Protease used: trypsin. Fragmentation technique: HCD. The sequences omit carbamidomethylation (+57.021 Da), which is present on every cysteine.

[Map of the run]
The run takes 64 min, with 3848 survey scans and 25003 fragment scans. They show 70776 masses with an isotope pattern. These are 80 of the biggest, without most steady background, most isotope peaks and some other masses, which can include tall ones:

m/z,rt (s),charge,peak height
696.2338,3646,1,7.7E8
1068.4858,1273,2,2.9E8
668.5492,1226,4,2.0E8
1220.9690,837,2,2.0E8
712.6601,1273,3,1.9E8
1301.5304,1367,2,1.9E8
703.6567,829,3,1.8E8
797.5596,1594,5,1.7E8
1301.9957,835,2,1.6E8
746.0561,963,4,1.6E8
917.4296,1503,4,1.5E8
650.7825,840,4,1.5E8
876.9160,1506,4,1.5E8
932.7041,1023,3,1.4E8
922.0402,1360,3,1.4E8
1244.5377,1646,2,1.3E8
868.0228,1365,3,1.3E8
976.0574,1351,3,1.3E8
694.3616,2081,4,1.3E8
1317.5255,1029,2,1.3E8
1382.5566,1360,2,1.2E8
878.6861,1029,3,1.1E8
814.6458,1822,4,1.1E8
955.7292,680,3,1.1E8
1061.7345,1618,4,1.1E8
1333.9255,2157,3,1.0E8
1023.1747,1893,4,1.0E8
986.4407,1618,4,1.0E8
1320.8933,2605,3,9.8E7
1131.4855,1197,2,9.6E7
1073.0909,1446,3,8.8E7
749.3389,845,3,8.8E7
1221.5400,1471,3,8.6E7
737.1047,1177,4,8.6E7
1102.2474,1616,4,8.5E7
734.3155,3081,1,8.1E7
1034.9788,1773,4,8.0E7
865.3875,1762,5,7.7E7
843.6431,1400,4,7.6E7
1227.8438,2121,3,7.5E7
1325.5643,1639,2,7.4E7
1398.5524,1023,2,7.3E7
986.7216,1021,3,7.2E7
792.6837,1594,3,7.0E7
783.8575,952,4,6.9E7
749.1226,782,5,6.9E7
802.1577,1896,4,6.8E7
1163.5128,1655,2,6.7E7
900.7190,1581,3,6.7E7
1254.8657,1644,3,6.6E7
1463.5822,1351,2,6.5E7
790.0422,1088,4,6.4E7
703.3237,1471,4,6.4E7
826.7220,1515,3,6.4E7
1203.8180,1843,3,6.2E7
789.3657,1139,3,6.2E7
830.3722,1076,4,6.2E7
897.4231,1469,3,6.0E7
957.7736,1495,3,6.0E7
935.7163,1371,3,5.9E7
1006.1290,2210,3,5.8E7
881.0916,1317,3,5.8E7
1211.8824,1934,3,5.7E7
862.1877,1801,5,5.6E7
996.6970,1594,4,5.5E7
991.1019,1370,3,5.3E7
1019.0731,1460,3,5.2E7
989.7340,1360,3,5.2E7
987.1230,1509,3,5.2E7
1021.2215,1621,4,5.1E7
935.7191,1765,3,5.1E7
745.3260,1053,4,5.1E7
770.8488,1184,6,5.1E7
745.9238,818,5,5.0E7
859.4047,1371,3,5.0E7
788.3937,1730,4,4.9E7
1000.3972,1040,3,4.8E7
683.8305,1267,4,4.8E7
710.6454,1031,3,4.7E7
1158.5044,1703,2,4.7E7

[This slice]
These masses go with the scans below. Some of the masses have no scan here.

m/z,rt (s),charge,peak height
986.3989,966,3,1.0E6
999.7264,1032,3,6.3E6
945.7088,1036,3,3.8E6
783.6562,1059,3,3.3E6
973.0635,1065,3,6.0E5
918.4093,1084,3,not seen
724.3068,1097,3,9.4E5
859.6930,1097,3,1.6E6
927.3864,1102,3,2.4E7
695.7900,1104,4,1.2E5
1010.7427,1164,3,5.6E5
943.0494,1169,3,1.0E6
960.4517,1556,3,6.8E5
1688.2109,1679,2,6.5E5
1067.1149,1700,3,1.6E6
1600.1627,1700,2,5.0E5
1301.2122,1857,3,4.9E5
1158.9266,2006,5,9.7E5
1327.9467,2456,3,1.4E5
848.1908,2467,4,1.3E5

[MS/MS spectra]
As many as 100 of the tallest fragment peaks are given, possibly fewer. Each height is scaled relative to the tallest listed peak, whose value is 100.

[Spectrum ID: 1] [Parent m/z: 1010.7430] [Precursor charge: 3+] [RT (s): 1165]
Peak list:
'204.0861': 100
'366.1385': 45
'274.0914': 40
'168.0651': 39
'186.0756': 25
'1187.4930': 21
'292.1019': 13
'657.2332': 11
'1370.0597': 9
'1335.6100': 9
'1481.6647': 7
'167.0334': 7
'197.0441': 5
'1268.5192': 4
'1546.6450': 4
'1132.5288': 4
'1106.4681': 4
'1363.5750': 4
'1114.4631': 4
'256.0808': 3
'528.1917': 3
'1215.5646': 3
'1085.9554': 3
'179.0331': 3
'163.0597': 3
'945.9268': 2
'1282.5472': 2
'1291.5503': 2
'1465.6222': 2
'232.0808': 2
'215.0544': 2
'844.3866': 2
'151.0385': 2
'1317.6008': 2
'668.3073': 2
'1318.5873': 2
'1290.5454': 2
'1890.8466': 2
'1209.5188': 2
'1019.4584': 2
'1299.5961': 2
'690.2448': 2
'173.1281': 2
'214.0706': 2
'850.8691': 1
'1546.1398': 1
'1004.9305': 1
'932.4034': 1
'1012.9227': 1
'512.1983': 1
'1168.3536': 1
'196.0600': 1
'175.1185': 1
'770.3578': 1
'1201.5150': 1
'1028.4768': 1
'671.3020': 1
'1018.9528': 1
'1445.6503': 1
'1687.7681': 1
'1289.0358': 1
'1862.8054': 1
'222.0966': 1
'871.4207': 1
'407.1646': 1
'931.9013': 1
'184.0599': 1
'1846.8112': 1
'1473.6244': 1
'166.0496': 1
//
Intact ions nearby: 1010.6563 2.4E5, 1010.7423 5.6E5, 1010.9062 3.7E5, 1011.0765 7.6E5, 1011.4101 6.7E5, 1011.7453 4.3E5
Identified fragments:
  204.0861 HexNAc
  366.1385 HexHexNAc
  274.0914 NeuAc-H2O
  168.0651 HexNAc-2H2O
  186.0756 HexNAc-H2O
  292.1019 NeuAc
  657.2332 HexHexNAcNeuAc
  1335.6100 Y1
  1481.6647 Y1+Fuc
  1132.5288 Y0
  528.1917 Hex2HexNAc
  668.3073 Y1^2+
  850.8691 Y3^2+
  932.4034 Y4^2+ 13C
  1012.9227 Y5^2+
  512.1983 HexHexNAcFuc
  175.1185 y1
  770.3578 y6
  671.3020 y5
  1862.8054 Y4
  871.4207 y7
  931.9013 Y4^2+
Possible identities: {"N[+1897.6821]FTVACQHR": "probable"}

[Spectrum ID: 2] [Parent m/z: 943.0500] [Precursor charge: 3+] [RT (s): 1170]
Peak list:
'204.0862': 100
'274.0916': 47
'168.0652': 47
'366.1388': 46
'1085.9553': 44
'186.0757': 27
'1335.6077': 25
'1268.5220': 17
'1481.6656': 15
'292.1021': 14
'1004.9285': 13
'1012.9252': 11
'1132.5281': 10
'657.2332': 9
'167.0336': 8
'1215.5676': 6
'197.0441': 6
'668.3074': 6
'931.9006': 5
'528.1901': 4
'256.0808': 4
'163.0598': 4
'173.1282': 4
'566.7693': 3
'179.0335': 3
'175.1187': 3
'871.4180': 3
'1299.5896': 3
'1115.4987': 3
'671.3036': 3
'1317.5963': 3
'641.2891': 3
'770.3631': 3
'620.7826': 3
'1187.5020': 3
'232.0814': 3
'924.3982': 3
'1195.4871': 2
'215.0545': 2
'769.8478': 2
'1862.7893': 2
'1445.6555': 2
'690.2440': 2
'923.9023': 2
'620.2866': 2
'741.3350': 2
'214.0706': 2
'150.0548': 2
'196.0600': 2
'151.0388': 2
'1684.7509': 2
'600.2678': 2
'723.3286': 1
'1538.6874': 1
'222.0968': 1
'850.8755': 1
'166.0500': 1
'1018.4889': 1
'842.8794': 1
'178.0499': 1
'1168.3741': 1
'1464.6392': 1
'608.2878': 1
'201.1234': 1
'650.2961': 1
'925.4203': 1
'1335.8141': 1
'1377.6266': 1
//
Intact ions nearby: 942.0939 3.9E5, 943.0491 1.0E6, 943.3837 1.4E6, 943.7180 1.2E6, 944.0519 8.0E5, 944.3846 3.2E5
Identified fragments:
  204.0862 HexNAc
  274.0916 NeuAc-H2O
  168.0652 HexNAc-2H2O
  366.1388 HexHexNAc
  186.0757 HexNAc-H2O
  1335.6077 Y1
  1481.6656 Y1+Fuc
  292.1021 NeuAc
  1012.9252 Y5^2+
  1132.5281 Y0
  657.2332 HexHexNAcNeuAc
  668.3074 Y1^2+
  931.9006 Y4^2+
  528.1901 Hex2HexNAc
  173.1282 internal TV-CO
  566.7693 Y0^2+
  175.1187 y1
  871.4180 y7
  671.3036 y5
  769.8478 Y2^2+
  1862.7893 Y4
  741.3350 Y1+Fuc^2+
  1684.7509 Y2+Fuc
  600.2678 y4
  1538.6874 Y2
  850.8755 Y3^2+
  1018.4889 y8
  842.8794 Y2+Fuc^2+
  201.1234 internal TV
Possible identities: {"N[+1694.6027]FTVACQHR": "probable"}

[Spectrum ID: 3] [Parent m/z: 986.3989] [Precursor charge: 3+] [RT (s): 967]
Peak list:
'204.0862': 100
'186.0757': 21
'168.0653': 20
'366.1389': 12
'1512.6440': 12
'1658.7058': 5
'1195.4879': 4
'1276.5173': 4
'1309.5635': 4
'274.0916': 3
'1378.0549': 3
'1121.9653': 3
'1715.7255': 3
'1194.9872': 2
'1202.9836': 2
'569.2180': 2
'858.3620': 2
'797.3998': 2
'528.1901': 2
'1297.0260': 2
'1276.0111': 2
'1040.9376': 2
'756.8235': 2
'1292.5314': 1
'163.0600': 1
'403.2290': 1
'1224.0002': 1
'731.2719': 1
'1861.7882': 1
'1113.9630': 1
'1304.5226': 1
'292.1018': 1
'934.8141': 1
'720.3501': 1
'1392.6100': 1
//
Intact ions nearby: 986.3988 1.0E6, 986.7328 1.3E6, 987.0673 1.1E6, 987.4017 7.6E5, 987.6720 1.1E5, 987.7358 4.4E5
Identified fragments: -
Possible identities: not identified

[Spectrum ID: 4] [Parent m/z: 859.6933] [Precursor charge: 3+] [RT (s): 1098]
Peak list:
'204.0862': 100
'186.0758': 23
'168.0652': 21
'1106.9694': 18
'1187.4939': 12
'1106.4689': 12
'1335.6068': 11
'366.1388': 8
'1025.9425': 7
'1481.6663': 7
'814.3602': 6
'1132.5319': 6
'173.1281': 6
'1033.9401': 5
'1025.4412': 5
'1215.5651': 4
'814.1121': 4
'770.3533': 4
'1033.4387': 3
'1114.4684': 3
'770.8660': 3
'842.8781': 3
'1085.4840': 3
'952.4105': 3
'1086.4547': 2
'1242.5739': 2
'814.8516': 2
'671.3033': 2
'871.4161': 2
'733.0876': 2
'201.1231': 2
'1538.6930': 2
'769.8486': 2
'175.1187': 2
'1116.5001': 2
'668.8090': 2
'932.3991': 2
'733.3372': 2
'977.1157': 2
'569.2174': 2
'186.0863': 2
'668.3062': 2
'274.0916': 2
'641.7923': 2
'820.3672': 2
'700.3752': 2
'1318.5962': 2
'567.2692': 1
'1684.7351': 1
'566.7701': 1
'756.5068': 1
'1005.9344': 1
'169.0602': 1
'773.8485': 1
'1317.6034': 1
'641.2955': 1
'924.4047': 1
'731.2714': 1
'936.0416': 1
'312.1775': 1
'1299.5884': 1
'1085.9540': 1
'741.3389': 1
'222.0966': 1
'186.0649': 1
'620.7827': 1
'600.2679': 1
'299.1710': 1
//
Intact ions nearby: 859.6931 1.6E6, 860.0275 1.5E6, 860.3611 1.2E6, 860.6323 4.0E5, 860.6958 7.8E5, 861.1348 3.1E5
Identified fragments:
  204.0862 HexNAc
  186.0758 HexNAc-H2O
  168.0652 HexNAc-2H2O
  1335.6068 Y1
  366.1388 HexHexNAc
  1481.6663 Y1+Fuc
  1132.5319 Y0
  173.1281 internal TV-CO
  842.8781 Y2+Fuc^2+
  671.3033 y5
  871.4161 y7
  201.1231 internal TV
  1538.6930 Y2
  769.8486 Y2^2+
  175.1187 y1
  668.8090 Y1^2+ 13C
  668.3062 Y1^2+
  567.2692 Y0^2+ 13C
  1684.7351 Y2+Fuc
  566.7701 Y0^2+
  312.1775 y2
  741.3389 Y1+Fuc^2+
  600.2679 y4
Possible identities: {"N[+1444.5339]FTVACQHR": "probable"}

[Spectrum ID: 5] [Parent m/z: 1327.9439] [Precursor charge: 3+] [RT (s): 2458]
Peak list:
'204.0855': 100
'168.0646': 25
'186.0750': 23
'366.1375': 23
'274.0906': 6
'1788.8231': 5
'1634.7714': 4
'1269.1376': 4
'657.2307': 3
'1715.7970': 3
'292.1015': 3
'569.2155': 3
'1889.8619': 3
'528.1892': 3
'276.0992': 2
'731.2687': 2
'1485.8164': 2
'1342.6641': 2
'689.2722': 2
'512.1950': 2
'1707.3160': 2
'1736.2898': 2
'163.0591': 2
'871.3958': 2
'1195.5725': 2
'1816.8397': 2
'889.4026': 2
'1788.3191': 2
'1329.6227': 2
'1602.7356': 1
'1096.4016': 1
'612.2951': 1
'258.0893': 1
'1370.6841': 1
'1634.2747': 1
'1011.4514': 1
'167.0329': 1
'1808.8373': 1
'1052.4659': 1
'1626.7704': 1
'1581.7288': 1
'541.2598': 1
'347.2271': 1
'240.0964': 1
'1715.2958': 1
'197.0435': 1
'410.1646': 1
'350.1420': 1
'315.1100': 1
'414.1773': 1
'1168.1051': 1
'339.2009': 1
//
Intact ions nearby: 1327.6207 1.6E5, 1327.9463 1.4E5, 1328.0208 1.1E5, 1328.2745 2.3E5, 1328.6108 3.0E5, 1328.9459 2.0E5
Identified fragments: -
Possible identities: not identified

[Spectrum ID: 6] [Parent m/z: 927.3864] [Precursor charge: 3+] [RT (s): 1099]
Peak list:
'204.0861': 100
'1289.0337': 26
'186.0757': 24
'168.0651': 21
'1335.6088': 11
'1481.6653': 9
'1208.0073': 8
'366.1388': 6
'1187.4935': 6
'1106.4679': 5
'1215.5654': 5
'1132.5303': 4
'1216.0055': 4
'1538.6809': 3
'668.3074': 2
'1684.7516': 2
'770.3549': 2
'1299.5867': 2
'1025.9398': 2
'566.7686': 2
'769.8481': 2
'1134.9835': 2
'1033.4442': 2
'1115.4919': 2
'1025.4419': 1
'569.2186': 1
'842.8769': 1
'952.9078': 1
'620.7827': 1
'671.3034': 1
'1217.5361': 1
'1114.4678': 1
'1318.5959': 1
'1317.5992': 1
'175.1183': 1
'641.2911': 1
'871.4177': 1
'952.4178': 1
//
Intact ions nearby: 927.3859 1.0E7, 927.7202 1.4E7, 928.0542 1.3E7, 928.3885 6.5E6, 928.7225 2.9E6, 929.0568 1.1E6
Identified fragments:
  204.0861 HexNAc
  186.0757 HexNAc-H2O
  168.0651 HexNAc-2H2O
  1335.6088 Y1
  1481.6653 Y1+Fuc
  366.1388 HexHexNAc
  1132.5303 Y0
  1538.6809 Y2
  668.3074 Y1^2+
  1684.7516 Y2+Fuc
  770.3549 Y2^2+ 13C
  566.7686 Y0^2+
  769.8481 Y2^2+
  842.8769 Y2+Fuc^2+
  671.3034 y5
  175.1183 y1
  871.4177 y7
Possible identities: {"N[+1647.6132]FTVACQHR": "probable"}

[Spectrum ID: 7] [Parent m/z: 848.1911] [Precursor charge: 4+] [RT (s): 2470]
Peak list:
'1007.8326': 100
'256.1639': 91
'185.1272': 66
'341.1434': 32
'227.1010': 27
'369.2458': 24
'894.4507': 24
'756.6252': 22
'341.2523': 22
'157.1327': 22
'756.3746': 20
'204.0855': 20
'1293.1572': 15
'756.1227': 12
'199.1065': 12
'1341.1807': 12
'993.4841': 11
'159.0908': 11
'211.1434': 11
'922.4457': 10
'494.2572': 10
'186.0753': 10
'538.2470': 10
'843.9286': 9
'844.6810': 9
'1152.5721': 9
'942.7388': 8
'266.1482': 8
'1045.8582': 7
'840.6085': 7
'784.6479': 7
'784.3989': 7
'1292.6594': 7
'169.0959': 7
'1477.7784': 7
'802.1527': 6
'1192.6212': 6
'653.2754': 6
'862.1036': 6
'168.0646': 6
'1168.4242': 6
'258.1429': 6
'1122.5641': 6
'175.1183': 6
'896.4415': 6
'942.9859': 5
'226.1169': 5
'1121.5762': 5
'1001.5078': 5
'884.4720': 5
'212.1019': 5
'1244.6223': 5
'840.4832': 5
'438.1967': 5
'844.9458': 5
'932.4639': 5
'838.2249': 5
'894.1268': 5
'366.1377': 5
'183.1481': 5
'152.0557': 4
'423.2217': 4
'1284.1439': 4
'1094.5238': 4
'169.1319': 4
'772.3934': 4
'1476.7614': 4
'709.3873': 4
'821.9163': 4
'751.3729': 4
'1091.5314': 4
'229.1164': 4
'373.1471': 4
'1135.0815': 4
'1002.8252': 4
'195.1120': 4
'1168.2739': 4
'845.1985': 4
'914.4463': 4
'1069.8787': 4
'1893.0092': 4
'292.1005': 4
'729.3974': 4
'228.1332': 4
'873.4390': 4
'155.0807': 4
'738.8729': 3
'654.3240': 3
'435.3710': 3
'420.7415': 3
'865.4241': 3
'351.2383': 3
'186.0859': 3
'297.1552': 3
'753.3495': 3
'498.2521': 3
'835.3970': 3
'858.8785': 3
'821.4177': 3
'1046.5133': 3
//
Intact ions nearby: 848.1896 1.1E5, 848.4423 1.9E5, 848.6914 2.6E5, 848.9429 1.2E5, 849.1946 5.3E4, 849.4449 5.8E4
Identified fragments:
  1007.8326 y27^3+
  256.1639 b3
  185.1272 b2
  341.1434 internal PEN
  227.1010 internal PE
  369.2458 b4
  894.4507 y24^3+
  341.2523 a4
  157.1327 a2
  1293.1572 y23^2+ 13C
  199.1065 internal PE-CO
  1341.1807 y24^2+
  993.4841 y9
  159.0908 imm W
  211.1434 internal LP
  922.4457 y8
  494.2572 internal PPAID
  538.2470 y4
  843.9286 prec-NH3^4+
  266.1482 internal PPA
  784.6479 y28^4+ 13C
  784.3989 y28^4+
  1292.6594 y23^2+
  169.0959 internal PA
  802.1527 y29^4+
  1192.6212 y11
  653.2754 y5
  862.1036 y23^3+
  258.1429 y2-H2O
  1121.5762 y10
  1001.5078 y18^2+
  884.4720 y16^2+
  212.1019 internal NP
  438.1967 internal PENP
  932.4639 y25^3+
  183.1481 internal LP-CO
  423.2217 y3
  1284.1439 y23-NH3^2+
  1476.7614 y14
  709.3873 b7
  229.1164 internal ID
  373.1471 internal DWA
  1135.0815 b21^2+
  195.1120 internal PP
  654.3240 internal PAIDWA
  865.4241 y7
  351.2383 b4-H2O
  186.0859 internal AN
Possible identities: {"LAALPENPPAIDWAYYKANVAKAGLVDDFEK": "confident"}

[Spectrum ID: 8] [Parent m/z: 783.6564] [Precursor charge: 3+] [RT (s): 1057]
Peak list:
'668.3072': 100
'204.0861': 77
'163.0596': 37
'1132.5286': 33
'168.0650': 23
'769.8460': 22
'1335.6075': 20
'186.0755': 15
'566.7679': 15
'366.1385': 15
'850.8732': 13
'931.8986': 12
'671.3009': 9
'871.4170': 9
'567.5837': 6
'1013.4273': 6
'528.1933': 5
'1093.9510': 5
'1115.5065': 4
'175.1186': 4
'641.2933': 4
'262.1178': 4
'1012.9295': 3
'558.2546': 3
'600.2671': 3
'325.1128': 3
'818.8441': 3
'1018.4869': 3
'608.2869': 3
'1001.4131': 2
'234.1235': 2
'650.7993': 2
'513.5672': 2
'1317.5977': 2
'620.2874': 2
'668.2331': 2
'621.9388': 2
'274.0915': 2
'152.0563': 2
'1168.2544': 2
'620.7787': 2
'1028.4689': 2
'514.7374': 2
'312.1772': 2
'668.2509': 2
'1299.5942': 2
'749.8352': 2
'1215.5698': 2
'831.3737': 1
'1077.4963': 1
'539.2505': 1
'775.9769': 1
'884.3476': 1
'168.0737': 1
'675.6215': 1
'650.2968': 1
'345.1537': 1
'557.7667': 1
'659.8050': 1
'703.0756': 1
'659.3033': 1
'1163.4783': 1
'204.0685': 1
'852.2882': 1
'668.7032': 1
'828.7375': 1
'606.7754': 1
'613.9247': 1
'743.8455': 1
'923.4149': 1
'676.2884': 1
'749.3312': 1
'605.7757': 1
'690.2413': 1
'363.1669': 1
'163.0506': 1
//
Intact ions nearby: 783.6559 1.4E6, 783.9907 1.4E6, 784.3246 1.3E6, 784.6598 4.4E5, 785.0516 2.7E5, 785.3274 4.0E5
Identified fragments:
  668.3072 Y1^2+
  204.0861 HexNAc
  1132.5286 Y0
  168.0650 HexNAc-2H2O
  769.8460 Y2^2+
  1335.6075 Y1
  186.0755 HexNAc-H2O
  566.7679 Y0^2+
  366.1385 HexHexNAc
  850.8732 Y3^2+
  931.8986 Y4^2+
  671.3009 y5
  871.4170 y7
  567.5837 Y3^3+
  1013.4273 Y5^2+ 13C
  528.1933 Hex2HexNAc
  175.1186 y1
  262.1178 b2
  1012.9295 Y5^2+
  600.2671 y4
  1018.4869 y8
  234.1235 a2
  513.5672 Y2^3+
  312.1772 y2
  675.6215 Y5^3+
  345.1537 b3-H2O
  363.1669 b3
Possible identities: {"N[+1216.4229]FTVACQHR": "probable"}

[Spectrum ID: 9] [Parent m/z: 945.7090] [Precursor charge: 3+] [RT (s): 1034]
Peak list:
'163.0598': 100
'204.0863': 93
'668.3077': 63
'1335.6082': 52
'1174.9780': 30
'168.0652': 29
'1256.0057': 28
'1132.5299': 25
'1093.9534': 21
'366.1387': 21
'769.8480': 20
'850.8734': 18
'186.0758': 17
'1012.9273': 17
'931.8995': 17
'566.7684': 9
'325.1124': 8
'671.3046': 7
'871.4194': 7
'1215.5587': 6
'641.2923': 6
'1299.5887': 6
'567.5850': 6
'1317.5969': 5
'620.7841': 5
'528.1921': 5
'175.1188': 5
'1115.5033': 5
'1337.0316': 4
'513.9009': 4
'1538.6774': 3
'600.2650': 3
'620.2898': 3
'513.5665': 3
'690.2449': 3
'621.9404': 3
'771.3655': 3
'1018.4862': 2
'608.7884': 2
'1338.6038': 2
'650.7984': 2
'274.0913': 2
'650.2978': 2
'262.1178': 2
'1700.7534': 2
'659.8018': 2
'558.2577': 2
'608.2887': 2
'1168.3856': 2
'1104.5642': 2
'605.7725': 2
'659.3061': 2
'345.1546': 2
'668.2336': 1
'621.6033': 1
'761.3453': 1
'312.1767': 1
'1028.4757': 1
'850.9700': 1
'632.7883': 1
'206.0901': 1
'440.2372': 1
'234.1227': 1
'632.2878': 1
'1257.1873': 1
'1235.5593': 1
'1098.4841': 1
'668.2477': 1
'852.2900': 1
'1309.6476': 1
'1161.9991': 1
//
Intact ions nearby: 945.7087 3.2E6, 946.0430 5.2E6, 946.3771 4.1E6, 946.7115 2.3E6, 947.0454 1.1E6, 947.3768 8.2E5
Identified fragments:
  204.0863 HexNAc
  668.3077 Y1^2+
  1335.6082 Y1
  168.0652 HexNAc-2H2O
  1132.5299 Y0
  366.1387 HexHexNAc
  769.8480 Y2^2+
  850.8734 Y3^2+
  186.0758 HexNAc-H2O
  1012.9273 Y5^2+
  931.8995 Y4^2+
  566.7684 Y0^2+
  671.3046 y5
  871.4194 y7
  567.5850 Y3^3+
  528.1921 Hex2HexNAc
  175.1188 y1
  513.9009 Y2^3+ 13C
  1538.6774 Y2
  600.2650 y4
  513.5665 Y2^3+
  621.9404 Y4^3+ 13C
  1018.4862 y8
  262.1178 b2
  1700.7534 Y3
  345.1546 b3-H2O
  621.6033 Y4^3+
  312.1767 y2
  440.2372 y3
  234.1227 a2
Possible identities: {"N[+1702.5813]FTVACQHR": "probable"}

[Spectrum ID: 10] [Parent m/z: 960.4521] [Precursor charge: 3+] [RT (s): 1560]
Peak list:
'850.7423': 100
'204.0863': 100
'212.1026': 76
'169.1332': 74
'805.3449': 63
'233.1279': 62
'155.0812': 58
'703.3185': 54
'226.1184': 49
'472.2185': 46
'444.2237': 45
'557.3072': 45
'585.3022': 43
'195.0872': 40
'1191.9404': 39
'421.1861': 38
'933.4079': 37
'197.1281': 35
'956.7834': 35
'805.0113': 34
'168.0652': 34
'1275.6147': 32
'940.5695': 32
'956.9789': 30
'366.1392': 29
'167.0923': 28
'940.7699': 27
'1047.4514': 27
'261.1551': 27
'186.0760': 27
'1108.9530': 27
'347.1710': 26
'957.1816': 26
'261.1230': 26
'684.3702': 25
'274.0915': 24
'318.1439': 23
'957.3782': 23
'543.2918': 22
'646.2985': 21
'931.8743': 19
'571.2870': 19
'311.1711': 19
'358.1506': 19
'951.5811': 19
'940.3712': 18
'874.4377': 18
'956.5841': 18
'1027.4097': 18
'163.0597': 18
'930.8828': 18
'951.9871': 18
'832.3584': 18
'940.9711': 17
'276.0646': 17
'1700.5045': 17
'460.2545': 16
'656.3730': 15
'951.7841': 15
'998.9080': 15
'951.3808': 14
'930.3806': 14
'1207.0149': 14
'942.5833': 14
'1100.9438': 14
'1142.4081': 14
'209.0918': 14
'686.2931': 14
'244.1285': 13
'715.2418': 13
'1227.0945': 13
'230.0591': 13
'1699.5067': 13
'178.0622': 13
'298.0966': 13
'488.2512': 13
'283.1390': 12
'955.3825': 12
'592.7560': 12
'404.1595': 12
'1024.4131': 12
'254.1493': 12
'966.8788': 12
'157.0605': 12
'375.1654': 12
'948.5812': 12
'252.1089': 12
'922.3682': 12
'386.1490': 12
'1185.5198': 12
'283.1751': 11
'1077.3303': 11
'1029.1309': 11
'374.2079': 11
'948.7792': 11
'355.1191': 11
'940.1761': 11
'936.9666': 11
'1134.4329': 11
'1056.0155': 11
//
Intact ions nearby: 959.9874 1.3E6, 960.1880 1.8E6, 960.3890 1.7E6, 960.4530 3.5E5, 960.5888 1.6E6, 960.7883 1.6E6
Identified fragments:
  850.7423 y26^3+
  1275.6147 y26^2+
  874.4377 y9
  1227.0945 y25^2+
  1056.0155 y21^2+
Possible identities: {"DDVPGPSTGGSLRDPEPEQAGPSSGVTNR": "possible"}

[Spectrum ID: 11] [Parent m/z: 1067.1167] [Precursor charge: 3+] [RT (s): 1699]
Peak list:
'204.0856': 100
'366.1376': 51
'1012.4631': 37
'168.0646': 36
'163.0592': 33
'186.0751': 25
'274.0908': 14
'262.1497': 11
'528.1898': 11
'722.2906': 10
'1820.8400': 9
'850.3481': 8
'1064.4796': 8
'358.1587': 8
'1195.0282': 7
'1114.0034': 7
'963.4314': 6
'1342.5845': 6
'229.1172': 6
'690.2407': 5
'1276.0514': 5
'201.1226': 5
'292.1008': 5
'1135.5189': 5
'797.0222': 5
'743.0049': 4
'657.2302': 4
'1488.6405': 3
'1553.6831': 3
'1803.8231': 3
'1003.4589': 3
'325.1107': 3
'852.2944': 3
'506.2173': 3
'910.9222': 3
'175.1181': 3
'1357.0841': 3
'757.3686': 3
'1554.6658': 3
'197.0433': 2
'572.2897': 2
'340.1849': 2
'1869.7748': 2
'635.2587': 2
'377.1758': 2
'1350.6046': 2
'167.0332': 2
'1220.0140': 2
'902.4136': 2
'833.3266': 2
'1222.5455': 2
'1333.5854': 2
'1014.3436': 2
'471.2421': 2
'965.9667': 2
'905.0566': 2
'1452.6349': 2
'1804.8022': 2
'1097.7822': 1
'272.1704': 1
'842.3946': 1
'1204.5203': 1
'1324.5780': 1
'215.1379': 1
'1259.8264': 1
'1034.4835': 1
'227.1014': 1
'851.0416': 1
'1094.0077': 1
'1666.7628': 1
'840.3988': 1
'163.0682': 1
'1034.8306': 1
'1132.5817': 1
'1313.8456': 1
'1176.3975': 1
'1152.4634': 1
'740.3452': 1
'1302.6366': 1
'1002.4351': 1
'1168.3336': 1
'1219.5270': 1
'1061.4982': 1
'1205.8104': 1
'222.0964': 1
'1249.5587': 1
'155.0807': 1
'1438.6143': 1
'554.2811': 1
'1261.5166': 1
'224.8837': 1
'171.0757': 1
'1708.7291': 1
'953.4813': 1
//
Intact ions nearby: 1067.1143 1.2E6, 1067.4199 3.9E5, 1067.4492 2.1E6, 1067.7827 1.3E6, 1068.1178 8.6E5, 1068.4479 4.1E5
Identified fragments:
  204.0856 HexNAc
  366.1376 HexHexNAc
  1012.4631 Y1^2+
  168.0646 HexNAc-2H2O
  186.0751 HexNAc-H2O
  262.1497 y2
  528.1898 Hex2HexNAc
  722.2906 y6
  1820.8400 Y0
  850.3481 y7
  1064.4796 y9
  358.1587 b3
  1195.0282 Y3^2+
  1114.0034 Y2^2+
  963.4314 y8
  229.1172 b2
  1276.0514 Y4^2+
  201.1226 a2
  1135.5189 y10
  797.0222 Y3^3+
  743.0049 Y2^3+
  506.2173 y4
  910.9222 Y0^2+
  175.1181 y1
  1357.0841 Y5^2+
  757.3686 b7
  572.2897 b5
  635.2587 y5
  377.1758 y3
  1350.6046 y12
  833.3266 y7-NH3
  1333.5854 y12-NH3
  471.2421 b4
  905.0566 Y5^3+
  215.1379 internal IT
  851.0416 Y4^3+
  840.3988 b8-H2O
  740.3452 b7-NH3
  1249.5587 y11
  554.2811 b5-H2O
  953.4813 b9-H2O
Possible identities: {"DLEITNATLQSEEDSR, glycosylated (about 1378 Da of glycan, composition uncertain)": "probable"}

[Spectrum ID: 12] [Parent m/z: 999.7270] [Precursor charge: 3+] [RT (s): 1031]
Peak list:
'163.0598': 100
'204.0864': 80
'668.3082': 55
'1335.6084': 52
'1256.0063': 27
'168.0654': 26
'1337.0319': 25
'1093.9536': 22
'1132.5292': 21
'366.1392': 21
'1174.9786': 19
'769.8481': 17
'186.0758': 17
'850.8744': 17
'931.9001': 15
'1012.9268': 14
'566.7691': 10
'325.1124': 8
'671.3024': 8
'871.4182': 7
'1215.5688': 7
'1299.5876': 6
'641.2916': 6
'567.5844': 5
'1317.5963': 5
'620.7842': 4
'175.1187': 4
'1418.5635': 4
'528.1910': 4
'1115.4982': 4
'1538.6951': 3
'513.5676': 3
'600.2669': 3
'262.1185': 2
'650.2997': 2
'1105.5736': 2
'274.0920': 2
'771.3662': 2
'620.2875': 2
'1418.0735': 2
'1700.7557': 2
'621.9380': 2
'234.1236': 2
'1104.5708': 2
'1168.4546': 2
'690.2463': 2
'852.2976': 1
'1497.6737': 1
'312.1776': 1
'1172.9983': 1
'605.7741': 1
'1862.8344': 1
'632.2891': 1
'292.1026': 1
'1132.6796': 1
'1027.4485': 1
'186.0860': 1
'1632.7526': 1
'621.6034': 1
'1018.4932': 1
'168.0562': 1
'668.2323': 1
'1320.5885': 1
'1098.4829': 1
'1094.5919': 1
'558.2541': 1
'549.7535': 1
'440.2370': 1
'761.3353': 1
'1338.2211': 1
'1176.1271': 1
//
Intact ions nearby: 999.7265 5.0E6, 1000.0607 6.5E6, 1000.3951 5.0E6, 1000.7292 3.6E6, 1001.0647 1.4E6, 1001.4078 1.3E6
Identified fragments:
  204.0864 HexNAc
  668.3082 Y1^2+
  1335.6084 Y1
  168.0654 HexNAc-2H2O
  1132.5292 Y0
  366.1392 HexHexNAc
  769.8481 Y2^2+
  186.0758 HexNAc-H2O
  850.8744 Y3^2+
  931.9001 Y4^2+
  1012.9268 Y5^2+
  566.7691 Y0^2+
  671.3024 y5
  871.4182 y7
  567.5844 Y3^3+
  175.1187 y1
  528.1910 Hex2HexNAc
  1538.6951 Y2
  513.5676 Y2^3+
  600.2669 y4
  262.1185 b2
  1700.7557 Y3
  621.9380 Y4^3+ 13C
  234.1236 a2
  312.1776 y2
  621.6034 Y4^3+
  1018.4932 y8
  440.2370 y3
Possible identities: {"NFTVACQHR plus an N-glycan near 1865 Da; its composition is open": "probable"}

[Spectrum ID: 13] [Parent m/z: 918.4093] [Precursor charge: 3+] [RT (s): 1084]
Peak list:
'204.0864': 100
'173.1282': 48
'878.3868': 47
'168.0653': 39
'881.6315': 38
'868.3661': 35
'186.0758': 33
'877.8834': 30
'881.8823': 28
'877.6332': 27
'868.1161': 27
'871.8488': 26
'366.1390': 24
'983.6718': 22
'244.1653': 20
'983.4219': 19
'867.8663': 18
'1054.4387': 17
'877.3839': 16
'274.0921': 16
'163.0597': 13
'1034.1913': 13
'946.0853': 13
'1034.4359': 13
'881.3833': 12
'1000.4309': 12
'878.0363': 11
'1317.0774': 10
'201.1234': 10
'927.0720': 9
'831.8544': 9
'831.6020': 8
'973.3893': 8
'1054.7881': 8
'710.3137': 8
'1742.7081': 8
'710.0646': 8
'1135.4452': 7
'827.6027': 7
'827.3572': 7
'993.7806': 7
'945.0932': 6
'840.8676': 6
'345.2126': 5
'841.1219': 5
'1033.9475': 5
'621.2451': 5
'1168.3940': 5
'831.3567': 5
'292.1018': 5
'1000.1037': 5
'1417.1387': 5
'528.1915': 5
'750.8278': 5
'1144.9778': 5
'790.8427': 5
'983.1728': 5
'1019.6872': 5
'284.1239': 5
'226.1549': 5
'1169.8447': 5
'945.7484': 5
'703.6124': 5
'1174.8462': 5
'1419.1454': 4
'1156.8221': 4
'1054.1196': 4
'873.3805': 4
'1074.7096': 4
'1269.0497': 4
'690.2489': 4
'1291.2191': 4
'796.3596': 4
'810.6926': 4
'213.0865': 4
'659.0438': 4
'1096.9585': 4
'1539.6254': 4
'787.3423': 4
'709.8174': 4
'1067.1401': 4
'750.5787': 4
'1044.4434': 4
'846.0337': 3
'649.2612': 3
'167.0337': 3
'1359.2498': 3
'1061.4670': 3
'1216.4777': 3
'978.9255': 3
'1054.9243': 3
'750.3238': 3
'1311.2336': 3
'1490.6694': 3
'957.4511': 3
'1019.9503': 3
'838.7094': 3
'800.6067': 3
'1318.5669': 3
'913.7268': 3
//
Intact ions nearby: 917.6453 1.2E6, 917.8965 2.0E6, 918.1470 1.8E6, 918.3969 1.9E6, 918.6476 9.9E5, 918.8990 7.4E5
Identified fragments: -
Possible identities: unknown

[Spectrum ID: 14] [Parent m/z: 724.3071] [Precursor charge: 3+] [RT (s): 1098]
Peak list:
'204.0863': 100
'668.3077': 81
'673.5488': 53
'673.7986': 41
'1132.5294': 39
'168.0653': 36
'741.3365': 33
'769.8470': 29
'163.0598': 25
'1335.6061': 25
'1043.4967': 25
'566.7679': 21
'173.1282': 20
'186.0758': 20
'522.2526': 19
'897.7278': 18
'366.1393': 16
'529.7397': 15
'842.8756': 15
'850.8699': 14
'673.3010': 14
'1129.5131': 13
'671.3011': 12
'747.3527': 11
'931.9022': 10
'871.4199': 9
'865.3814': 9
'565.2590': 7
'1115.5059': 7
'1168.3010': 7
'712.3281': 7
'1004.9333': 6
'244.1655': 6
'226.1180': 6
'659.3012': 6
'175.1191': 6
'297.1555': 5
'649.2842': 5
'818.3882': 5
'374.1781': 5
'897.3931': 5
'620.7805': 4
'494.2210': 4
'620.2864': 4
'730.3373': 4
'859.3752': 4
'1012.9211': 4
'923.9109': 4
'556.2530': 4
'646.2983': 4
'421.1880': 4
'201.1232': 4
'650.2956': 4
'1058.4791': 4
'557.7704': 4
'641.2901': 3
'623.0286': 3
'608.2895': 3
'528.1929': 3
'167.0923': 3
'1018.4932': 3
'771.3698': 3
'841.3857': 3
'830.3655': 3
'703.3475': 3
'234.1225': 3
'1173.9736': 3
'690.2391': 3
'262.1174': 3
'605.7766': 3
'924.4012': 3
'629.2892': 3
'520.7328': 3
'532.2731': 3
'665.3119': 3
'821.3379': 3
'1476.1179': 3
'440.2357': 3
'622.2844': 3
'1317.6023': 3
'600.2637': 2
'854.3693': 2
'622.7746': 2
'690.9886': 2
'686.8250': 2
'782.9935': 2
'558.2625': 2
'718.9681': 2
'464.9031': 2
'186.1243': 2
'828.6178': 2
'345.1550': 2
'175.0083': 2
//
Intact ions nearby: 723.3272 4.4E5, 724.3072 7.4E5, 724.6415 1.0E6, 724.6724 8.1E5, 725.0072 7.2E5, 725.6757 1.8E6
Identified fragments:
  204.0863 HexNAc
  668.3077 Y1^2+
  1132.5294 Y0
  168.0653 HexNAc-2H2O
  741.3365 Y1+Fuc^2+
  769.8470 Y2^2+
  1335.6061 Y1
  566.7679 Y0^2+
  173.1282 internal TV-CO
  186.0758 HexNAc-H2O
  366.1393 HexHexNAc
  842.8756 Y2+Fuc^2+
  850.8699 Y3^2+
  671.3011 y5
  931.9022 Y4^2+
  871.4199 y7
  175.1191 y1
  1012.9211 Y5^2+
  201.1232 internal TV
  528.1929 Hex2HexNAc
  1018.4932 y8
  234.1225 a2
  262.1174 b2
  440.2357 y3
  600.2637 y4
  345.1550 b3-H2O
Possible identities: {"N[+1038.3751]FTVACQHR": "probable"}

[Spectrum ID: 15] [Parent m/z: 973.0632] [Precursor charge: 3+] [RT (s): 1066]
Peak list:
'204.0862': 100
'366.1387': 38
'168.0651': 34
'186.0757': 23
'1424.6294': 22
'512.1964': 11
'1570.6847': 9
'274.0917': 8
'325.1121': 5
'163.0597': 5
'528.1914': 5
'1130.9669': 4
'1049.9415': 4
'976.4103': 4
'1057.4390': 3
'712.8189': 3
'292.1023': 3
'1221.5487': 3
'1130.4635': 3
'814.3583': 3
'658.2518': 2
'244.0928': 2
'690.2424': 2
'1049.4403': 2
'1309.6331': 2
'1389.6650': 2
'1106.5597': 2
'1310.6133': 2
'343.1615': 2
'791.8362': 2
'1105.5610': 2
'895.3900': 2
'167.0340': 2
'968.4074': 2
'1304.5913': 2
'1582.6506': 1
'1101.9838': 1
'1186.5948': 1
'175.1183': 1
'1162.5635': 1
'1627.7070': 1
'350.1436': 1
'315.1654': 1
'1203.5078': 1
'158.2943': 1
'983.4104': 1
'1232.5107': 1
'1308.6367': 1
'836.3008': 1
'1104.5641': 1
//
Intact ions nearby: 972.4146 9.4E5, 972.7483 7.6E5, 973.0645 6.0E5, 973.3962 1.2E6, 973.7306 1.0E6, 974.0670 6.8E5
Identified fragments:
  204.0862 HexNAc
  366.1387 HexHexNAc
  168.0651 HexNAc-2H2O
  186.0757 HexNAc-H2O
  1424.6294 Y1
  512.1964 HexHexNAcFuc
  1570.6847 Y1+Fuc
  274.0917 NeuAc-H2O
  528.1914 Hex2HexNAc
  976.4103 Y4^2+
  1057.4390 Y5^2+
  712.8189 Y1^2+
  292.1023 NeuAc
  1221.5487 Y0
  814.3583 Y2^2+
  244.0928 b3
  343.1615 b4
  895.3900 Y3^2+
  175.1183 y1
  1627.7070 Y2
  315.1654 a4
Possible identities: {"DAGVVCTN[+1694.6027]ETR picked at isotope +1": "probable"}

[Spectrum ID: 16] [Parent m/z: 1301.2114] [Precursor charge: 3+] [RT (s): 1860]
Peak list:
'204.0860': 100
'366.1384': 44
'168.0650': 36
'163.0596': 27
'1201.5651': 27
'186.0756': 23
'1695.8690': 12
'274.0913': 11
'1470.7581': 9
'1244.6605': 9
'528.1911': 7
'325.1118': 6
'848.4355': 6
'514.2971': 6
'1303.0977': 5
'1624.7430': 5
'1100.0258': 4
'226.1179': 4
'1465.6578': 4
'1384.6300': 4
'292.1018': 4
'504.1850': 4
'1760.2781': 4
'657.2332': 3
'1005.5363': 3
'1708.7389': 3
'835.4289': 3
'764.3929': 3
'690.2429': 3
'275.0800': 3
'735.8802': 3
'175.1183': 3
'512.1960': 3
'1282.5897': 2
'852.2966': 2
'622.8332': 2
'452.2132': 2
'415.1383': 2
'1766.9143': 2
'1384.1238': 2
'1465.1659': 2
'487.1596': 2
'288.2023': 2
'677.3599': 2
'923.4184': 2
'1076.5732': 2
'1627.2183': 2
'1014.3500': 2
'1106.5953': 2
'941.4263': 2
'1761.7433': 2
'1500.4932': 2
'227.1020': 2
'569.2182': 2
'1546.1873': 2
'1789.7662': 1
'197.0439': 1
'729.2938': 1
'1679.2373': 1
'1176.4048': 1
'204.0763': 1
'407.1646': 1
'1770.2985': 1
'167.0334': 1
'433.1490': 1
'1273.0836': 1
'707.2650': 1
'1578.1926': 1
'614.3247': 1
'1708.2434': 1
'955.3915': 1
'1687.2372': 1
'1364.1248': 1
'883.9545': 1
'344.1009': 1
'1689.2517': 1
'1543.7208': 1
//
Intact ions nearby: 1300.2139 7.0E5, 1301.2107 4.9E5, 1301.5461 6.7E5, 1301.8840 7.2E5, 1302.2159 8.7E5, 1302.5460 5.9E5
Identified fragments:
  204.0860 HexNAc
  366.1384 HexHexNAc
  168.0650 HexNAc-2H2O
  1201.5651 Y1^2+
  186.0756 HexNAc-H2O
  1695.8690 y16
  1470.7581 y14
  1244.6605 y12
  528.1911 Hex2HexNAc
  848.4355 y16^2+
  514.2971 y4
  1303.0977 Y2^2+
  1100.0258 Y0^2+
  226.1179 internal PQ
  1465.6578 Y4^2+ 13C
  1384.6300 Y3^2+ 13C
  504.1850 b5
  1005.5363 y9
  835.4289 y7
  764.3929 y6
  275.0800 b2
  735.8802 y14^2+
  175.1183 y1
  622.8332 y12^2+
  452.2132 internal PQPE
  415.1383 b4-H2O
  1766.9143 y17
  1384.1238 Y3^2+
  1465.1659 Y4^2+
  487.1596 b5-NH3
  288.2023 y2
  677.3599 y5
  1076.5732 y10
  227.1020 internal PE
  1546.1873 Y5^2+
  729.2938 b7
  433.1490 b4
  614.3247 y12-NH3^2+
  955.3915 b9
  883.9545 y17^2+
  344.1009 b3-H2O
Possible identities: {"NCSAAPQPEPAAGLASYPELR, glycosylated (about 1703 Da of glycan, composition uncertain)": "probable"}

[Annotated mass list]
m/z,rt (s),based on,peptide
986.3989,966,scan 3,unlabelled
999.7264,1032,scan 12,NFTVACQHR plus an N-glycan near 1865 Da; its composition is open
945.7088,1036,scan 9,N[+1702.5813]FTVACQHR
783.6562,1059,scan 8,N[+1216.4229]FTVACQHR
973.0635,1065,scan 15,DAGVVCTN[+1694.6027]ETR picked at isotope +1
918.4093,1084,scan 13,unlabelled
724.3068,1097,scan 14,N[+1038.3751]FTVACQHR
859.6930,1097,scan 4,N[+1444.5339]FTVACQHR
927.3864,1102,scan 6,N[+1647.6132]FTVACQHR
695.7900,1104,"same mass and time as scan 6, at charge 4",N[+1647.6132]FTVACQHR
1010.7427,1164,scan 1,N[+1897.6821]FTVACQHR
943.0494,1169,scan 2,N[+1694.6027]FTVACQHR
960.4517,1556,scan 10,DDVPGPSTGGSLRDPEPEQAGPSSGVTNR (uncertain)
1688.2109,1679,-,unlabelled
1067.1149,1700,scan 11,DLEITNATLQSEEDSR plus an N-glycan near 1378 Da; its composition is open
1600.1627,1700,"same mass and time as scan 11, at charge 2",DLEITNATLQSEEDSR carrying about 1378 Da of N-glycan of unsettled composition
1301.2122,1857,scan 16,NCSAAPQPEPAAGLASYPELR carrying about 1703 Da of N-glycan of unsettled composition
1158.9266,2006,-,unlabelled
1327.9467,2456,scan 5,unlabelled
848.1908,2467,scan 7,LAALPENPPAIDWAYYKANVAKAGLVDDFEK